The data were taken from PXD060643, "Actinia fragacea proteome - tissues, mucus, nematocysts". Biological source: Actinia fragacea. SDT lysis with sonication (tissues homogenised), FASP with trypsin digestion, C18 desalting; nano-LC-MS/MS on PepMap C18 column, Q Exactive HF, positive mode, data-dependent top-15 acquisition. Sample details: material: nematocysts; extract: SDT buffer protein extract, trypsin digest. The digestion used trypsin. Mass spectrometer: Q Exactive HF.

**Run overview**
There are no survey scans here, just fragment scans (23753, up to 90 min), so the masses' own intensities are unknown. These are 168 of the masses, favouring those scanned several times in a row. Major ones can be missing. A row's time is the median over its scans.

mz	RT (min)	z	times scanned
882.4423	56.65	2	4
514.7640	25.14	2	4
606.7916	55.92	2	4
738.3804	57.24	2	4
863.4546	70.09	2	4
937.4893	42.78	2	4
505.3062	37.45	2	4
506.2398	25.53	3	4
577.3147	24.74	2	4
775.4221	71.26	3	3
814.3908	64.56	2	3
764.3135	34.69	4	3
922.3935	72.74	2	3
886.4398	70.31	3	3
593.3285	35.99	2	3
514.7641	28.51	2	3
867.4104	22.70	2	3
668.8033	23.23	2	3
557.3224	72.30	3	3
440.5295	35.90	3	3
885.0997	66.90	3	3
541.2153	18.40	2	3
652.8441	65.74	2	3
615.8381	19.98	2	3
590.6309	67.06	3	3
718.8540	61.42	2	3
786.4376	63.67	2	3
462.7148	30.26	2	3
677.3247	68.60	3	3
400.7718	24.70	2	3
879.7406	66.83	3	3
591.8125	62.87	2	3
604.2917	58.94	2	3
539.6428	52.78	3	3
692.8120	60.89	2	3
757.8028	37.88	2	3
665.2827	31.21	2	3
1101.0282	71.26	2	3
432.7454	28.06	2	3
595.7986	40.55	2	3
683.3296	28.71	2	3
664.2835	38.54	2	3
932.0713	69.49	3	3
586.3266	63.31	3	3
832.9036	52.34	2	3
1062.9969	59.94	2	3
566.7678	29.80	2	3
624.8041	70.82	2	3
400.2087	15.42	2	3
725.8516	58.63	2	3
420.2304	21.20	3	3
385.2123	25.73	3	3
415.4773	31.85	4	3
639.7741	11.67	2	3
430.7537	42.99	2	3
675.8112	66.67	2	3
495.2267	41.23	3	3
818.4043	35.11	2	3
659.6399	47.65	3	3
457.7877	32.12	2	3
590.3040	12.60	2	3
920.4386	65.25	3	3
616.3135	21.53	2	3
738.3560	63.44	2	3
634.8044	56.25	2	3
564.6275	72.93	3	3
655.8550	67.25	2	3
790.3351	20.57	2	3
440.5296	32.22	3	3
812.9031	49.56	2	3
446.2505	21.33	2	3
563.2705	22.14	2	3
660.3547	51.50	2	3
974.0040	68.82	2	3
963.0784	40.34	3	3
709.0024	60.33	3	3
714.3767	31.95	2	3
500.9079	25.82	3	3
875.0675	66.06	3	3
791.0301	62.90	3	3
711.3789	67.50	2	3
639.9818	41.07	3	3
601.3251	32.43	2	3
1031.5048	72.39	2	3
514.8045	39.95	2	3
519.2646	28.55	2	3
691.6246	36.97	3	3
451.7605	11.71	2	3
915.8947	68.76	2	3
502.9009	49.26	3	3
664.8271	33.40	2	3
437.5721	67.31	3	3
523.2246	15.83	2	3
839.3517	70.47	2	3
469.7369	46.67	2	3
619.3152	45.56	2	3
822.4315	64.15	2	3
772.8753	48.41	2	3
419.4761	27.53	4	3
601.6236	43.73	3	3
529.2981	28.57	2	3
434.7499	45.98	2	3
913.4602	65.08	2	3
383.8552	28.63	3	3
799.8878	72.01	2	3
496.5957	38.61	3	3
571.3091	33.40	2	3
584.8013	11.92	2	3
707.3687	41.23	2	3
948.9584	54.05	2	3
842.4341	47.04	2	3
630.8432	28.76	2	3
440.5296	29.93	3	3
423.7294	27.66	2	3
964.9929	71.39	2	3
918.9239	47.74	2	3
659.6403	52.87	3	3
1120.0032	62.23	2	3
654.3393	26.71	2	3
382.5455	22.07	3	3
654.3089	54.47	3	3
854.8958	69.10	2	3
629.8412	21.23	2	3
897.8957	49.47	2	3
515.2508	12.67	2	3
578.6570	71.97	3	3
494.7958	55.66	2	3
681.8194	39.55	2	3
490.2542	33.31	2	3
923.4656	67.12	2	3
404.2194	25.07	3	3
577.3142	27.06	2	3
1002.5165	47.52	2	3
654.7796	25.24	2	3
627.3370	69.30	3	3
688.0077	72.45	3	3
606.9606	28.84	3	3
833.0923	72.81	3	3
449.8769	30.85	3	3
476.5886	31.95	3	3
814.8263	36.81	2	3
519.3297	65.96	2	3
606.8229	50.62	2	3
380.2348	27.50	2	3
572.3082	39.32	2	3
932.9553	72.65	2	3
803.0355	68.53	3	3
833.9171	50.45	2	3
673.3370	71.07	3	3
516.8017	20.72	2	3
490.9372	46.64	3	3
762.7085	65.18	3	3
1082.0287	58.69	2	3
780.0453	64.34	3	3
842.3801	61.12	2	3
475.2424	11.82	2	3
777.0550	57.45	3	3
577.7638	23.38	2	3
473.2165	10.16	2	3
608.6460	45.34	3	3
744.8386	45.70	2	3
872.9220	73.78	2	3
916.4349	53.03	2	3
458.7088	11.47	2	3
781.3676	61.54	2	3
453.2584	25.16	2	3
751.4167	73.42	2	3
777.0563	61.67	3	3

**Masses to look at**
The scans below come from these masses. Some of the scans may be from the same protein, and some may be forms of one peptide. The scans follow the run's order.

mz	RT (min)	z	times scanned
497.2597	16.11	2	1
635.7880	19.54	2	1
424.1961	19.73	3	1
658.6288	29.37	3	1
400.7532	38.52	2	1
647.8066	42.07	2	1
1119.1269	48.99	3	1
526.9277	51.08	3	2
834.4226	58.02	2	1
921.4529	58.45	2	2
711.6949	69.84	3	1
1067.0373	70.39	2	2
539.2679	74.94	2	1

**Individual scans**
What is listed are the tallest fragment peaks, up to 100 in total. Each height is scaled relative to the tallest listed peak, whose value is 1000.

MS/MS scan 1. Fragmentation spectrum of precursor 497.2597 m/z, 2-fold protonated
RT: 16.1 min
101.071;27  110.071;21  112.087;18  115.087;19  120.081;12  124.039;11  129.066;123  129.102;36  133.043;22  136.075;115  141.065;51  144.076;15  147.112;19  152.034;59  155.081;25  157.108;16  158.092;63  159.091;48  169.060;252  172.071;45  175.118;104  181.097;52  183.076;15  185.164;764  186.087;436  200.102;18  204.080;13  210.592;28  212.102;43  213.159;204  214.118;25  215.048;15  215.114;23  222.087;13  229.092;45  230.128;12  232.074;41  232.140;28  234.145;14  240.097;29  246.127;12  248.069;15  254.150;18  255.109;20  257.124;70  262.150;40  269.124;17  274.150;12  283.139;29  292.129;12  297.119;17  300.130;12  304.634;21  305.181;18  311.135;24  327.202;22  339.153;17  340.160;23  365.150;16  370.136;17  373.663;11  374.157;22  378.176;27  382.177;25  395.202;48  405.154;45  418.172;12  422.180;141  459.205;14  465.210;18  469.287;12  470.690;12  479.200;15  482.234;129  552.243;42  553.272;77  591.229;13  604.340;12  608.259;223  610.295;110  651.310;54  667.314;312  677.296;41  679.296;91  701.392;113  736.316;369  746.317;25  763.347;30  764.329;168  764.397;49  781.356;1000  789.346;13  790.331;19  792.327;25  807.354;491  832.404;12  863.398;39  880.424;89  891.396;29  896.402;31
Candidates:
1) LVNGGASYGR: near certain
Source protein: DMBT1-like protein (LOC116304028, A0A6P8ITM2, Actinia tenebrosa)
Peak annotations: y1 at 175.118, y2 at 232.140, y3 at 395.202, y4 at 482.234, y5 at 553.272, y6 at 610.295, y7 at 667.314, y8 at 781.356, y9 at 880.424, b2 at 213.159, b3 at 327.202, y1-H2O at 157.108, y1-NH3 at 158.092, y2-NH3 at 215.114, y3-NH3 at 378.176, y4-NH3 at 465.210, y8-H2O at 763.347, y8-NH3 at 764.329, y8-H2O++ at 382.177, y9-NH3 at 863.398, a2 at 185.164, int(GA-CO) at 101.071, int(GA) at 129.066, int(NG-CO) at 144.076, int(NG) at 172.071, int(VN) at 214.118, int(NGG) at 229.092, int(NGGA) at 300.130, imm R-NH3 at 112.087, imm Y at 136.075
Likely interfering peptide: GQAGAWC(+57.02)SR, charge 2, m/z 496.72; its peaks: b2 at 186.087, b3 at 257.124, y2 at 262.150, y3 at 422.180, y4 at 608.259, y5 at 679.296, y6 at 736.316, y7 at 807.354

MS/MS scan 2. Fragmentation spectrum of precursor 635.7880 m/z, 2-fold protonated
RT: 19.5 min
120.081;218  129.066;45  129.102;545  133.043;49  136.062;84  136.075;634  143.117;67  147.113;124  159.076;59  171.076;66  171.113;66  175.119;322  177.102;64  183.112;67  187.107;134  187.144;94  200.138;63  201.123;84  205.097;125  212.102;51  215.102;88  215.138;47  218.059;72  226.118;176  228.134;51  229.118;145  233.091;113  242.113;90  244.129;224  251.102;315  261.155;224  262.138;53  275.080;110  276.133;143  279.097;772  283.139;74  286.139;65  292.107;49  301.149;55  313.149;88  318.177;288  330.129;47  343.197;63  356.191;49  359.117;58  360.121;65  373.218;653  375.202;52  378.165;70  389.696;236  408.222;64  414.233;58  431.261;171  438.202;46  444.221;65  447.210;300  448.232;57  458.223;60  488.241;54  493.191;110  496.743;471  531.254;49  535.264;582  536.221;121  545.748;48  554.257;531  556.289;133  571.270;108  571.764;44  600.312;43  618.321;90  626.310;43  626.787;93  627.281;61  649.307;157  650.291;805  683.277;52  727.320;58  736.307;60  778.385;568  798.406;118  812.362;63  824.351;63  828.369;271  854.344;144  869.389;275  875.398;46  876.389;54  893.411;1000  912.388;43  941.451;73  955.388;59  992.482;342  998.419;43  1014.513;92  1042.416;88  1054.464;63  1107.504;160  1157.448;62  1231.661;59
Candidates:
1) YDVDKDSC(+57.02)IR: near certain
Source protein: Voltage-dependent anion-selective channel protein 2-like (LOC116298539, A0A6P8ICS7, Actinia tenebrosa)
Peak annotations: y1 at 175.119, y3 at 448.232, y4 at 535.264, y5 at 650.291, y6 at 778.385, y6++ at 389.696, y7 at 893.411, y7++ at 447.210, y8 at 992.482, y8++ at 496.743, y9 at 1107.504, y9++ at 554.257, b2 at 279.097, b3 at 378.165, b4 at 493.191, b6 at 736.307, y7-H2O at 875.398, y7-NH3 at 876.389, y7-H2O++ at 438.202, y9-NH3++ at 545.748, a2 at 251.102, p-H2O++ at 626.787, p-NH3++ at 627.281, int(DV-CO) at 187.107, int(DV) at 215.102, int(DK) at 244.129, int(DVD) at 330.129, int(VDK) at 343.197, int(DVDK) at 458.223, imm C(cam) at 133.043, imm Y at 136.075

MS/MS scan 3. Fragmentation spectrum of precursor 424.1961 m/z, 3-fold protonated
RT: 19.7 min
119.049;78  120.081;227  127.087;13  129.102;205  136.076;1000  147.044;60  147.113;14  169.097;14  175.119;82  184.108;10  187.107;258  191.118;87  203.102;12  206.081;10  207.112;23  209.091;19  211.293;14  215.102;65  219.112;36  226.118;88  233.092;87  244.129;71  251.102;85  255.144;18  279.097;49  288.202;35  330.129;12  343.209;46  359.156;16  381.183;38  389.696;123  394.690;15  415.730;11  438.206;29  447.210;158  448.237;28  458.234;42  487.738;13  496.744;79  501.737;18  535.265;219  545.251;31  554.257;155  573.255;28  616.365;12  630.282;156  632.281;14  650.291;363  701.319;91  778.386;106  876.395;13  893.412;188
The same neutral mass as scan 2, at another charge and at about the same time. The peaks in common include that scan's y4, y5, y6, y6++, y7, y7++, y8++ and y9++.
Candidates:
1) YDVDKDSC(+57.02)IR: near certain
Source protein: Voltage-dependent anion-selective channel protein 2-like (LOC116298539, A0A6P8ICS7, Actinia tenebrosa)
Peak annotations: y1 at 175.119, y2 at 288.202, y3 at 448.237, y4 at 535.265, y5 at 650.291, y6 at 778.386, y6++ at 389.696, y7 at 893.412, y7++ at 447.210, y8++ at 496.744, y9++ at 554.257, b2 at 279.097, y5-H2O at 632.281, y6-NH3++ at 381.183, y7-H2O++ at 438.206, y8-H2O++ at 487.738, y9-H2O++ at 545.251, a2 at 251.102, int(DV-CO) at 187.107, int(DV) at 215.102, int(DK) at 244.129, int(DVD) at 330.129, int(DKD) at 359.156, imm Y at 136.076

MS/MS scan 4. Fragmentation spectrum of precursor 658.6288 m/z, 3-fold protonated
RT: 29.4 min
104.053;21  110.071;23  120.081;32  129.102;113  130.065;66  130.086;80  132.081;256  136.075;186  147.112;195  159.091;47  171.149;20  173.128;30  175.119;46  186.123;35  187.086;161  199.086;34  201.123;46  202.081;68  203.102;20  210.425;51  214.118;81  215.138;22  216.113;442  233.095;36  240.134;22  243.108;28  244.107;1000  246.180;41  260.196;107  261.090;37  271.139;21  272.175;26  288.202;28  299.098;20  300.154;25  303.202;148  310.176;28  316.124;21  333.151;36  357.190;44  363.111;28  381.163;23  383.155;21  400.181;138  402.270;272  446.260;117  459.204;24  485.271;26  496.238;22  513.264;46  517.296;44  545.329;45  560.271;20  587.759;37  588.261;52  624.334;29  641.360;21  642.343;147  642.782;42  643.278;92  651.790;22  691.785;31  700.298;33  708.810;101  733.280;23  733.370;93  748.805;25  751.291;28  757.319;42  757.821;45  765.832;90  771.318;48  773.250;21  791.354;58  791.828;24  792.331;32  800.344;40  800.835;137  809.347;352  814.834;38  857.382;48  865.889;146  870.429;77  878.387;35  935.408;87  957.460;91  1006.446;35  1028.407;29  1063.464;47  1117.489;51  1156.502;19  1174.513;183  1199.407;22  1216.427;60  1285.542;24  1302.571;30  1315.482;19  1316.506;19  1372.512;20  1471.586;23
Candidates:
1) GWISNNQGC(+57.02)SHSEDVGVK: near certain
Source protein: DMBT1-like protein (LOC116304028, A0A6P8ITM2, Actinia tenebrosa)
Peak annotations: y1 at 147.112, y2 at 246.180, y3 at 303.202, y4 at 402.270, y5 at 517.296, y7 at 733.370, y8 at 870.429, y9 at 957.460, y10 at 1117.489, y11 at 1174.513, y11++ at 587.759, y12 at 1302.571, y12++ at 651.790, y13++ at 708.810, y14++ at 765.832, y15++ at 809.347, y16++ at 865.889, b2 at 244.107, b3 at 357.190, b8 at 857.382, y1-H2O at 129.102, y1-NH3 at 130.086, y11-H2O at 1156.502, y12-NH3 at 1285.542, y12-H2O++ at 642.782, y12-NH3++ at 643.278, y13-NH3++ at 700.298, y14-NH3++ at 757.319, y15-H2O++ at 800.344, y15-NH3++ at 800.835, a2 at 216.113, int(IS-CO) at 173.128, int(IS) at 201.123, int(SN) at 202.081, int(NQ) at 243.108, int(SNN) at 316.124, imm H at 110.071, imm W at 159.091, y11++ 13C at 588.261, y14-NH3++ 13C at 757.821
Likely interfering peptide: METSSTNYGAGSGSSSYYK, charge 3, m/z 659.61; its peaks: b2 at 261.090, y2 at 310.176, y4 at 560.271, b7 at 751.291, y7 at 791.354, y8 at 878.387, y9 at 935.408, y10 at 1006.446, y11 at 1063.464

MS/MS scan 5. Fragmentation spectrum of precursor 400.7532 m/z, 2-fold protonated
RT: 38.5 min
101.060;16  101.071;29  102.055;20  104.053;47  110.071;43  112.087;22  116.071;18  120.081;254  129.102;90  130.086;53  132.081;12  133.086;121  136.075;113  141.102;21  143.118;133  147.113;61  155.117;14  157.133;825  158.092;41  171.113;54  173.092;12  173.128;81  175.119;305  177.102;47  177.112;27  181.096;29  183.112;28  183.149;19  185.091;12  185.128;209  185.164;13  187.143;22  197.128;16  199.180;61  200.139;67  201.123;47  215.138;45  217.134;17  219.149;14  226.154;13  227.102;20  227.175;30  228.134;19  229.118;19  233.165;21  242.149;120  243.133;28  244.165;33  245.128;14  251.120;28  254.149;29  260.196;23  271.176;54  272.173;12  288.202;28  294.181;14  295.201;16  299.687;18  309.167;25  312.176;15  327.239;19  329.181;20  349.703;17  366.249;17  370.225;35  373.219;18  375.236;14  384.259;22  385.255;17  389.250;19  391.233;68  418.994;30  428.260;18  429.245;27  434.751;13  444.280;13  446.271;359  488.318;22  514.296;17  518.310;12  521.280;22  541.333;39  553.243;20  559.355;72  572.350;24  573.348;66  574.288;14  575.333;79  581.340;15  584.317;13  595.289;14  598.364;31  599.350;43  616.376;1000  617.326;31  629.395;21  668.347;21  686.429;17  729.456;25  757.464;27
Candidates:
1) ALGIGTLR: near certain
Source protein: DMBT1-like protein (LOC116304028, A0A6P8ITM2, Actinia tenebrosa)
Peak annotations: y1 at 175.119, y2 at 288.202, y3 at 389.250, y4 at 446.271, y5 at 559.355, y6 at 616.376, y7 at 729.456, b2 at 185.128, b3 at 242.149, y1-NH3 at 158.092, y2-NH3 at 271.176, y4-H2O at 428.260, y4-NH3 at 429.245, y6-H2O at 598.364, y6-NH3 at 599.350, y6-H2O++ at 299.687, a2 at 157.133, int(LG-CO) at 143.118, int(LG) at 171.113, int(TL-CO) at 187.143, int(TL-H2O) at 197.128, int(TL) at 215.138, int(GIG) at 228.134, int(GIGT) at 329.181, imm R-NH3 at 112.087

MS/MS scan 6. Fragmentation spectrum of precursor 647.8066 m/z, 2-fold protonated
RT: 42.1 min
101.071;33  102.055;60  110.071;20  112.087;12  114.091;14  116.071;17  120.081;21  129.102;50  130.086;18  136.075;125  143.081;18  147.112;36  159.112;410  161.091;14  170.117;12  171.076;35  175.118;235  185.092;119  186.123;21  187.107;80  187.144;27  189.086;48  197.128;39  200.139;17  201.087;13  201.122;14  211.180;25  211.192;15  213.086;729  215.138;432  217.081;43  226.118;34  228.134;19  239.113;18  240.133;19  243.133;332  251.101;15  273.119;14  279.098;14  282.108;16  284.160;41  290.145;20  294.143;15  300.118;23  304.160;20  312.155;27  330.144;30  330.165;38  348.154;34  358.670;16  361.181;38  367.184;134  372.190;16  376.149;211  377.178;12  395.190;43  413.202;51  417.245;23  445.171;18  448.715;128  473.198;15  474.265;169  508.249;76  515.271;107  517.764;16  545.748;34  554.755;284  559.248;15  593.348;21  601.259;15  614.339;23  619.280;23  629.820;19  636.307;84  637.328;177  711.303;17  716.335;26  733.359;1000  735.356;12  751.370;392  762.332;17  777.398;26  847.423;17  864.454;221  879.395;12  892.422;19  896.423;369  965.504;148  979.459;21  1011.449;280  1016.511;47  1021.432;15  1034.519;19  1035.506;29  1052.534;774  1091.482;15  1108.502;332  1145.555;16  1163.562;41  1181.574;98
Candidates:
1) SVPDYPQFADR: near certain
Source protein: DMBT1-like protein (LOC116304028, A0A6P8ITM2, Actinia tenebrosa)
Peak annotations: y1 at 175.118, y2 at 290.145, y3 at 361.181, y4 at 508.249, y5 at 636.307, y6 at 733.359, y6++ at 367.184, y7 at 896.423, y7++ at 448.715, y8 at 1011.449, y9 at 1108.502, y9++ at 554.755, b2 at 187.107, b3 at 284.160, y2-NH3 at 273.119, y5-NH3 at 619.280, y6-NH3 at 716.335, y6-NH3++ at 358.670, y7-NH3 at 879.395, y9-NH3 at 1091.482, y9-H2O++ at 545.748, a2 at 159.112, int(PD-CO) at 185.092, int(VP) at 197.128, int(PD) at 213.086, int(PQ) at 226.118, int(DY-CO) at 251.101, int(DY) at 279.098, int(VPD) at 312.155, int(PDY) at 376.149, int(PDYP) at 473.198, int(PQFAD) at 559.248, int(PDYPQ) at 601.259, imm Q at 101.071, imm R-NH3 at 112.087, imm F at 120.081, imm Y at 136.075

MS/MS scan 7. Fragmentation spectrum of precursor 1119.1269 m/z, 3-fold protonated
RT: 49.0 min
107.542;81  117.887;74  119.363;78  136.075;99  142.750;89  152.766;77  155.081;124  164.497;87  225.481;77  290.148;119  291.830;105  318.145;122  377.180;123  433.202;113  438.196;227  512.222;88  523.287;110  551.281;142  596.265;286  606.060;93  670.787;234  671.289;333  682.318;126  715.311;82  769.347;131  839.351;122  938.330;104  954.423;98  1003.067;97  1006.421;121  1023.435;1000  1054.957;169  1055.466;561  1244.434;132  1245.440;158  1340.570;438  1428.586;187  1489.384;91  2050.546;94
Candidates:
1) SSGC(+57.02)GNTYESSNPPGGEIMSPGYPSQDYGNDK at M+3: toss-up
2) SSGC(+57.02)GNTYESSN(+0.98)PPGGEIMSPGYPSQDYGNDK at M+2: long shot
The 1 Da shift has two readings: isotope or deamidation.
Source protein: DMBT1-like protein (LOC116304028, A0A6P8ITM2, Actinia tenebrosa), if the peptide is right
Peak annotations, taking the likeliest candidate: y4 at 433.202, y5 at 596.265, y7 at 839.351, y9 at 1023.435, y9++ at 512.222, y12 at 1340.570, y12++ at 670.787, y19++ at 1006.421, y20++ at 1054.957, b12 at 1244.434, b9-H2O at 938.330, int(PG) at 155.081, int(PGY) at 318.145, int(PPGGE) at 438.196, int(PPGGEI) at 551.281, imm Y at 136.075, y12++ 13C at 671.289, y20++ 13C at 1055.466, b12 13C at 1245.440

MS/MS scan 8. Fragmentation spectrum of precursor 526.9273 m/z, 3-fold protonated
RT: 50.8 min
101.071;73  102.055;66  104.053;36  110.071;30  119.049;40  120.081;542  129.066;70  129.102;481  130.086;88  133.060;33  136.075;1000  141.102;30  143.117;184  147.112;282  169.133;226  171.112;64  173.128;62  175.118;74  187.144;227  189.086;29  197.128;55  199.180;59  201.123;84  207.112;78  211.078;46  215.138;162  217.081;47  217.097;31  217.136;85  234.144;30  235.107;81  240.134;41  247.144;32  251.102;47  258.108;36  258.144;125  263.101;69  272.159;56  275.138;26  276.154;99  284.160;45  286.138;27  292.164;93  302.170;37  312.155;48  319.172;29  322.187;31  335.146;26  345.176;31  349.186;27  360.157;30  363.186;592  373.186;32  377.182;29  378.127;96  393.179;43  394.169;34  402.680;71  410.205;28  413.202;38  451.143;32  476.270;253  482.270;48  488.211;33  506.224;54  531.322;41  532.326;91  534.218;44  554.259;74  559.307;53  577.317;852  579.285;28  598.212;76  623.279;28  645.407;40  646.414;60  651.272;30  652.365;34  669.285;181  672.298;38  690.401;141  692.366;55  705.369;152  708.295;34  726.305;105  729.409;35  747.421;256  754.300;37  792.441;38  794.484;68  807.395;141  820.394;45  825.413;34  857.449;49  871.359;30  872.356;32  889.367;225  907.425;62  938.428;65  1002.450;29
Candidates:
1) YKFDDYGITLSEK: near certain
Source protein: Voltage-dependent anion-selective channel protein 2-like (LOC116298539, A0A6P8ICS7, Actinia tenebrosa)
Peak annotations: y1 at 147.112, y2 at 276.154, y3 at 363.186, y4 at 476.270, y5 at 577.317, y6 at 690.401, y7 at 747.421, b2 at 292.164, b4 at 554.259, b5 at 669.285, b5++ at 335.146, b7 at 889.367, b8 at 1002.450, y1-H2O at 129.102, y1-NH3 at 130.086, y2-H2O at 258.144, y3-H2O at 345.176, y5-H2O at 559.307, y7-H2O at 729.409, b2-NH3 at 275.138, b5-H2O at 651.272, b7-H2O at 871.359, int(GI-CO) at 143.117, int(GI) at 171.112, int(LS-CO) at 173.128, int(IT-CO) at 187.144, int(SE-CO) at 189.086, int(IT-H2O) at 197.128, int(LS) at 201.123, int(IT) at 215.138, int(SE) at 217.081, int(FD-CO) at 235.107, int(FD) at 263.101, int(GIT) at 272.159, int(TLS-H2O) at 284.160, int(TLS) at 302.170, int(FDD) at 378.127, int(DDYG) at 451.143, int(KFDD) at 506.224, imm E at 102.055, imm F at 120.081, imm Y at 136.075, b7-H2O 13C at 872.356

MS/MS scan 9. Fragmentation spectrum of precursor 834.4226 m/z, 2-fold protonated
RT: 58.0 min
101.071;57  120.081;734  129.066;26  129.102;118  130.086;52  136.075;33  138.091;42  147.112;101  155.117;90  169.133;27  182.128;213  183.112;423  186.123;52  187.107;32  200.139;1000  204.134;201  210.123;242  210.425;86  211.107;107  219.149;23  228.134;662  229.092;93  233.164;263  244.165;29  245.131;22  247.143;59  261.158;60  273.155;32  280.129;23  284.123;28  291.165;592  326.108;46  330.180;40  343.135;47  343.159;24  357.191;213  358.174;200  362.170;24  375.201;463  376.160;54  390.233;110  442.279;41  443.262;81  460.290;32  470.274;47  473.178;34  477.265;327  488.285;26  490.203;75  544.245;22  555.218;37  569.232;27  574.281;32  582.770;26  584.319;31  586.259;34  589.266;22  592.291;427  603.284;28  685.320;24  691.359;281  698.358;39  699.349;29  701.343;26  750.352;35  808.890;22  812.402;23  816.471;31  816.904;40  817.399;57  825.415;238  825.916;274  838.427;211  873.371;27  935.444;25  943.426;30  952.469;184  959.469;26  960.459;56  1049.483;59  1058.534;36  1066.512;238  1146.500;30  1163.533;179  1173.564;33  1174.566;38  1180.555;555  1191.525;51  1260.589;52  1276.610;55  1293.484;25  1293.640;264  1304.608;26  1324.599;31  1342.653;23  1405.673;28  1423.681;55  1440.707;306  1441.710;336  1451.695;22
Candidates: no confident match

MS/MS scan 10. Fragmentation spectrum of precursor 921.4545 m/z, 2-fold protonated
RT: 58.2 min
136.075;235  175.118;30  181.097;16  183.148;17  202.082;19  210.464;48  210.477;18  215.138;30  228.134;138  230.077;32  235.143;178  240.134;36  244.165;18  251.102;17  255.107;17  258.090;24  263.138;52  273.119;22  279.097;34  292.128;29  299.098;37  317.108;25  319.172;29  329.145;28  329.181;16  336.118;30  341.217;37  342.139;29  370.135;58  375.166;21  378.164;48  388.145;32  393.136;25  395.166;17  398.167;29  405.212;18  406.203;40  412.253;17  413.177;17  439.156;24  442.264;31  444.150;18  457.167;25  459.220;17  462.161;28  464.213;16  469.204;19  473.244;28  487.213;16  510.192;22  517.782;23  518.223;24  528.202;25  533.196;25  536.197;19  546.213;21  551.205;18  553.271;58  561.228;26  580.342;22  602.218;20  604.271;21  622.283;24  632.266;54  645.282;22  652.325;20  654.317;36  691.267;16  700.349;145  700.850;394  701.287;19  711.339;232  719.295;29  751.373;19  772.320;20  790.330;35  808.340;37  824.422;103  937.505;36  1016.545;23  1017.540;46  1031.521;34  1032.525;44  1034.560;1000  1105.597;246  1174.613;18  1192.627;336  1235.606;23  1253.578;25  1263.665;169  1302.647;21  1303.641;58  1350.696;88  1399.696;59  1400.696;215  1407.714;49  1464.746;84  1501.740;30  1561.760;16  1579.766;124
Candidates:
1) VYDGGSASAPLLGTFSGSR: near certain
Source protein: DMBT1-like protein (LOC116304028, A0A6P8ITM2, Actinia tenebrosa)
Peak annotations: y1 at 175.118, y3 at 319.172, y4 at 406.203, y5 at 553.271, y6 at 654.317, y7 at 711.339, y8 at 824.422, y9 at 937.505, y10 at 1034.560, y10++ at 517.782, y11 at 1105.597, y12 at 1192.627, y13 at 1263.665, y14 at 1350.696, y15 at 1407.714, y16 at 1464.746, y17 at 1579.766, b2 at 263.138, b3 at 378.164, b9 at 808.340, y10-H2O at 1016.545, y10-NH3 at 1017.540, y12-H2O at 1174.613, y17-H2O at 1561.760, b6-H2O at 561.228, b7-H2O at 632.266, b8-H2O at 719.295, b9-H2O at 790.330, a2 at 235.143, int(GGS) at 202.082, int(DGG) at 230.077, int(YD-CO) at 251.102, int(GGSA) at 273.119, int(YD) at 279.097, int(FSG) at 292.128, int(DGGS) at 317.108, int(YDG) at 336.118, int(YDGG) at 393.136, imm Y at 136.075
Likely interfering peptide: LNITPPSSPVFGGTPGSGR, charge 2, m/z 920.98; its peaks: b2 at 228.134, b3 at 341.217, b4 at 442.264, y5 at 473.244, y11 at 1031.521, y14 at 1302.647, y15 at 1399.696

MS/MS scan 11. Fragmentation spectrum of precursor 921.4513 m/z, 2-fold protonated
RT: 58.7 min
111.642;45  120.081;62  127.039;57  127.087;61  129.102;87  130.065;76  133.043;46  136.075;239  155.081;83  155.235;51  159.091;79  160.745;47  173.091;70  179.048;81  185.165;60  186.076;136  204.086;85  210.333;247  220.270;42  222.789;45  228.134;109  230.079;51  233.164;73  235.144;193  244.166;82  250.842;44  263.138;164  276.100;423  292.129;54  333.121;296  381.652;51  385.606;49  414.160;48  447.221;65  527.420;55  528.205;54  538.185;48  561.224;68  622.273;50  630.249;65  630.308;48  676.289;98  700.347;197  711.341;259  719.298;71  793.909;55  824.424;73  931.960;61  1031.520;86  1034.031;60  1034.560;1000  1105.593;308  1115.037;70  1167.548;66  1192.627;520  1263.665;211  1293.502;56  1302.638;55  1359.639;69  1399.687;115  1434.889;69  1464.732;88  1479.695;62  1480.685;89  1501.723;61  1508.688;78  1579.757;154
Same precursor as scan 10. Recurring here: that scan's y7, y8, y10, y11, y12, y13, y16 and y17.
Candidates:
1) VYDGGSASAPLLGTFSGSR: very likely
Source protein: DMBT1-like protein (LOC116304028, A0A6P8ITM2, Actinia tenebrosa)
Peak annotations: y7 at 711.341, y8 at 824.424, y10 at 1034.560, y11 at 1105.593, y12 at 1192.627, y13 at 1263.665, y16 at 1464.732, y17 at 1579.757, b2 at 263.138, b6-H2O at 561.224, b8-H2O at 719.298, a2 at 235.144, int(FSG) at 292.129, imm F at 120.081, imm Y at 136.075

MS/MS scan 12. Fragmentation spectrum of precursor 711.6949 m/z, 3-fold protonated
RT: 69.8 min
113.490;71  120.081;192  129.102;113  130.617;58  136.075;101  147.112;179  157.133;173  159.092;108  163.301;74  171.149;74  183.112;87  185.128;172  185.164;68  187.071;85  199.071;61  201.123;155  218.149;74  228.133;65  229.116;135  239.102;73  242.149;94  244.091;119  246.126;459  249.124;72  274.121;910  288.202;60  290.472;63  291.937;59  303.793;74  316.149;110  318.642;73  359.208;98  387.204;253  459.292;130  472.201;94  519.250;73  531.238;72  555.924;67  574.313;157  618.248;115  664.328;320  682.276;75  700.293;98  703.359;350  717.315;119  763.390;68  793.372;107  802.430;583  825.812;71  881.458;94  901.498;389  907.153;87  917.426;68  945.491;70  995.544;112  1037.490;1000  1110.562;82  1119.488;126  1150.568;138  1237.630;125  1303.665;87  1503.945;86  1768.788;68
Candidates:
1) WTTDNVLSSDIVVEDQIAK: near certain
Source protein: Voltage-dependent anion-selective channel protein 2-like (LOC116298539, A0A6P8ICS7, Actinia tenebrosa)
Peak annotations: y1 at 147.112, y2 at 218.149, y4 at 459.292, y5 at 574.313, y6 at 703.359, y7 at 802.430, y8 at 901.498, y12 at 1303.665, b5 at 618.248, b6 at 717.315, b8 at 917.426, b10 at 1119.488, y1-H2O at 129.102, y2-NH3 at 201.123, b6-NH3 at 700.293, int(SDI) at 316.149, int(VEDQ) at 472.201, imm W at 159.092

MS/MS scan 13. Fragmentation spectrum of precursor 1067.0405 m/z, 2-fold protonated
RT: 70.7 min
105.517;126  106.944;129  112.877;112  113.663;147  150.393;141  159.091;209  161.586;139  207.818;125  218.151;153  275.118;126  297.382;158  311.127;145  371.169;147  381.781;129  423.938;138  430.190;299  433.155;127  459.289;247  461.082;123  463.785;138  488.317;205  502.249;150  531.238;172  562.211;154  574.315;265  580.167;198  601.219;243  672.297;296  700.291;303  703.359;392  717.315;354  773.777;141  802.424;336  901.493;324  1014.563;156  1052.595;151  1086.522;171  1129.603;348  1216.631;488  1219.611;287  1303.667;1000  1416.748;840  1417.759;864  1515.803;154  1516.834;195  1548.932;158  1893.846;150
Same neutral mass as scan 12, in a different charge state. The peaks in common include that scan's b6, y2, y4, y5, y6, y7, y8 and y12.
Candidates:
1) WTTDNVLSSDIVVEDQIAK: near certain
Source protein: Voltage-dependent anion-selective channel protein 2-like (LOC116298539, A0A6P8ICS7, Actinia tenebrosa)
Peak annotations: y2 at 218.151, y4 at 459.289, y5 at 574.315, y6 at 703.359, y7 at 802.424, y8 at 901.493, y10 at 1129.603, y11 at 1216.631, y12 at 1303.667, y13 at 1416.748, y14 at 1515.803, b6 at 717.315, b3-H2O at 371.169, b5-NH3 at 601.219, b6-NH3 at 700.291, int(TDNV) at 430.190, imm W at 159.091, y13 13C at 1417.759

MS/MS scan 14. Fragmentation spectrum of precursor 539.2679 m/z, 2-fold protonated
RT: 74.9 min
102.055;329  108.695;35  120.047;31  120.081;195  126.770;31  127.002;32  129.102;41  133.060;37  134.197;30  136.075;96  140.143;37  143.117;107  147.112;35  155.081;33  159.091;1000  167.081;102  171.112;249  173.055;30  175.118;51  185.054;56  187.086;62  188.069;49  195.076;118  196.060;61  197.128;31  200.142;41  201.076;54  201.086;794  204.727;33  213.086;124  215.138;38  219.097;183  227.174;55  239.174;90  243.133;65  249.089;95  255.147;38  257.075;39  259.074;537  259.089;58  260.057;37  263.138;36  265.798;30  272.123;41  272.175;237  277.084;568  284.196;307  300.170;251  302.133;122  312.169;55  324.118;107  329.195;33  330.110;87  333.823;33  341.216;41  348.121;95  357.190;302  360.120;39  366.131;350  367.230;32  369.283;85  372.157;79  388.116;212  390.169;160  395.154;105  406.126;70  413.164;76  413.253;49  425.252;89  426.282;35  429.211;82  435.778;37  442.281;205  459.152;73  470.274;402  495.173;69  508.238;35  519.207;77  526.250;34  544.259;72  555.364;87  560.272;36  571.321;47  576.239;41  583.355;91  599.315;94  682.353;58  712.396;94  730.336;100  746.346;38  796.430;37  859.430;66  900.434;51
Candidates:
1) LGLWLEM(+15.99)EA: near certain
Source protein: Voltage-dependent anion-selective channel protein 2-like (LOC116298539, A0A6P8ICS7, Actinia tenebrosa)
Peak annotations: y2 at 219.097, y3 at 366.131, y4 at 495.173, b2 at 171.112, b3 at 284.196, b4 at 470.274, b5 at 583.355, b6 at 712.396, b7 at 859.430, y2-H2O at 201.086, y3-CH4SO at 302.133, y3-H2O at 348.121, y5-CH4SO at 544.259, y6-CH4SO at 730.336, a2 at 143.117, a4 at 442.281, a5 at 555.364, int(GLW) at 357.190, int(LEM(+15.99)-H2O) at 372.157, int(EM(+15.99)E-H2O) at 388.116, int(LEM(+15.99)) at 390.169, int(EM(+15.99)E) at 406.126, int(LWL) at 413.253, int(WLE) at 429.211, int(LEM(+15.99)E) at 519.207, imm E at 102.055, imm W at 159.091

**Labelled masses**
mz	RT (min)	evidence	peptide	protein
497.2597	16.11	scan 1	LVNGGASYGR	DMBT1-like protein (A0A6P8ITM2)
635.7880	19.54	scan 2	YDVDKDSC(+57.02)IR	Voltage-dependent anion-selective channel protein 2-like (A0A6P8ICS7)
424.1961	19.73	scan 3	YDVDKDSC(+57.02)IR	Voltage-dependent anion-selective channel protein 2-like (A0A6P8ICS7)
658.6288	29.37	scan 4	GWISNNQGC(+57.02)SHSEDVGVK	DMBT1-like protein (A0A6P8ITM2)
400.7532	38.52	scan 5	ALGIGTLR	DMBT1-like protein (A0A6P8ITM2)
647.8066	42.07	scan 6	SVPDYPQFADR	DMBT1-like protein (A0A6P8ITM2)
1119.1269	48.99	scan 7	SSGC(+57.02)GNTYESSNPPGGEIMSPGYPSQDYGNDK at M+3 (only a guess)	DMBT1-like protein (A0A6P8ITM2), if the peptide is right
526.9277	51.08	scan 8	YKFDDYGITLSEK	Voltage-dependent anion-selective channel protein 2-like (A0A6P8ICS7)
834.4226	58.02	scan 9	unknown	-
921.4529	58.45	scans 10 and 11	VYDGGSASAPLLGTFSGSR	DMBT1-like protein (A0A6P8ITM2)
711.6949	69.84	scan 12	WTTDNVLSSDIVVEDQIAK	Voltage-dependent anion-selective channel protein 2-like (A0A6P8ICS7)
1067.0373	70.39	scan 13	WTTDNVLSSDIVVEDQIAK	Voltage-dependent anion-selective channel protein 2-like (A0A6P8ICS7)
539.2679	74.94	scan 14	LGLWLEM(+15.99)EA	Voltage-dependent anion-selective channel protein 2-like (A0A6P8ICS7)

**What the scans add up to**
- Scans 1, 4, 5, 6, 10 and 11: 5 peptides of DMBT1-like protein (LOC116304028, A0A6P8ITM2, Actinia tenebrosa). These scans cover residues 28-38, 217-235, 268-275, 378-387 and 458-475 of its 477 residues. Scan 7 may belong here too.
- Scans 2, 3, 8, 12, 13 and 14: 4 peptides of Voltage-dependent anion-selective channel protein 2-like (LOC116298539, A0A6P8ICS7, Actinia tenebrosa). These scans cover residues 63-94, 226-235 and 276-284 of its 284 residues.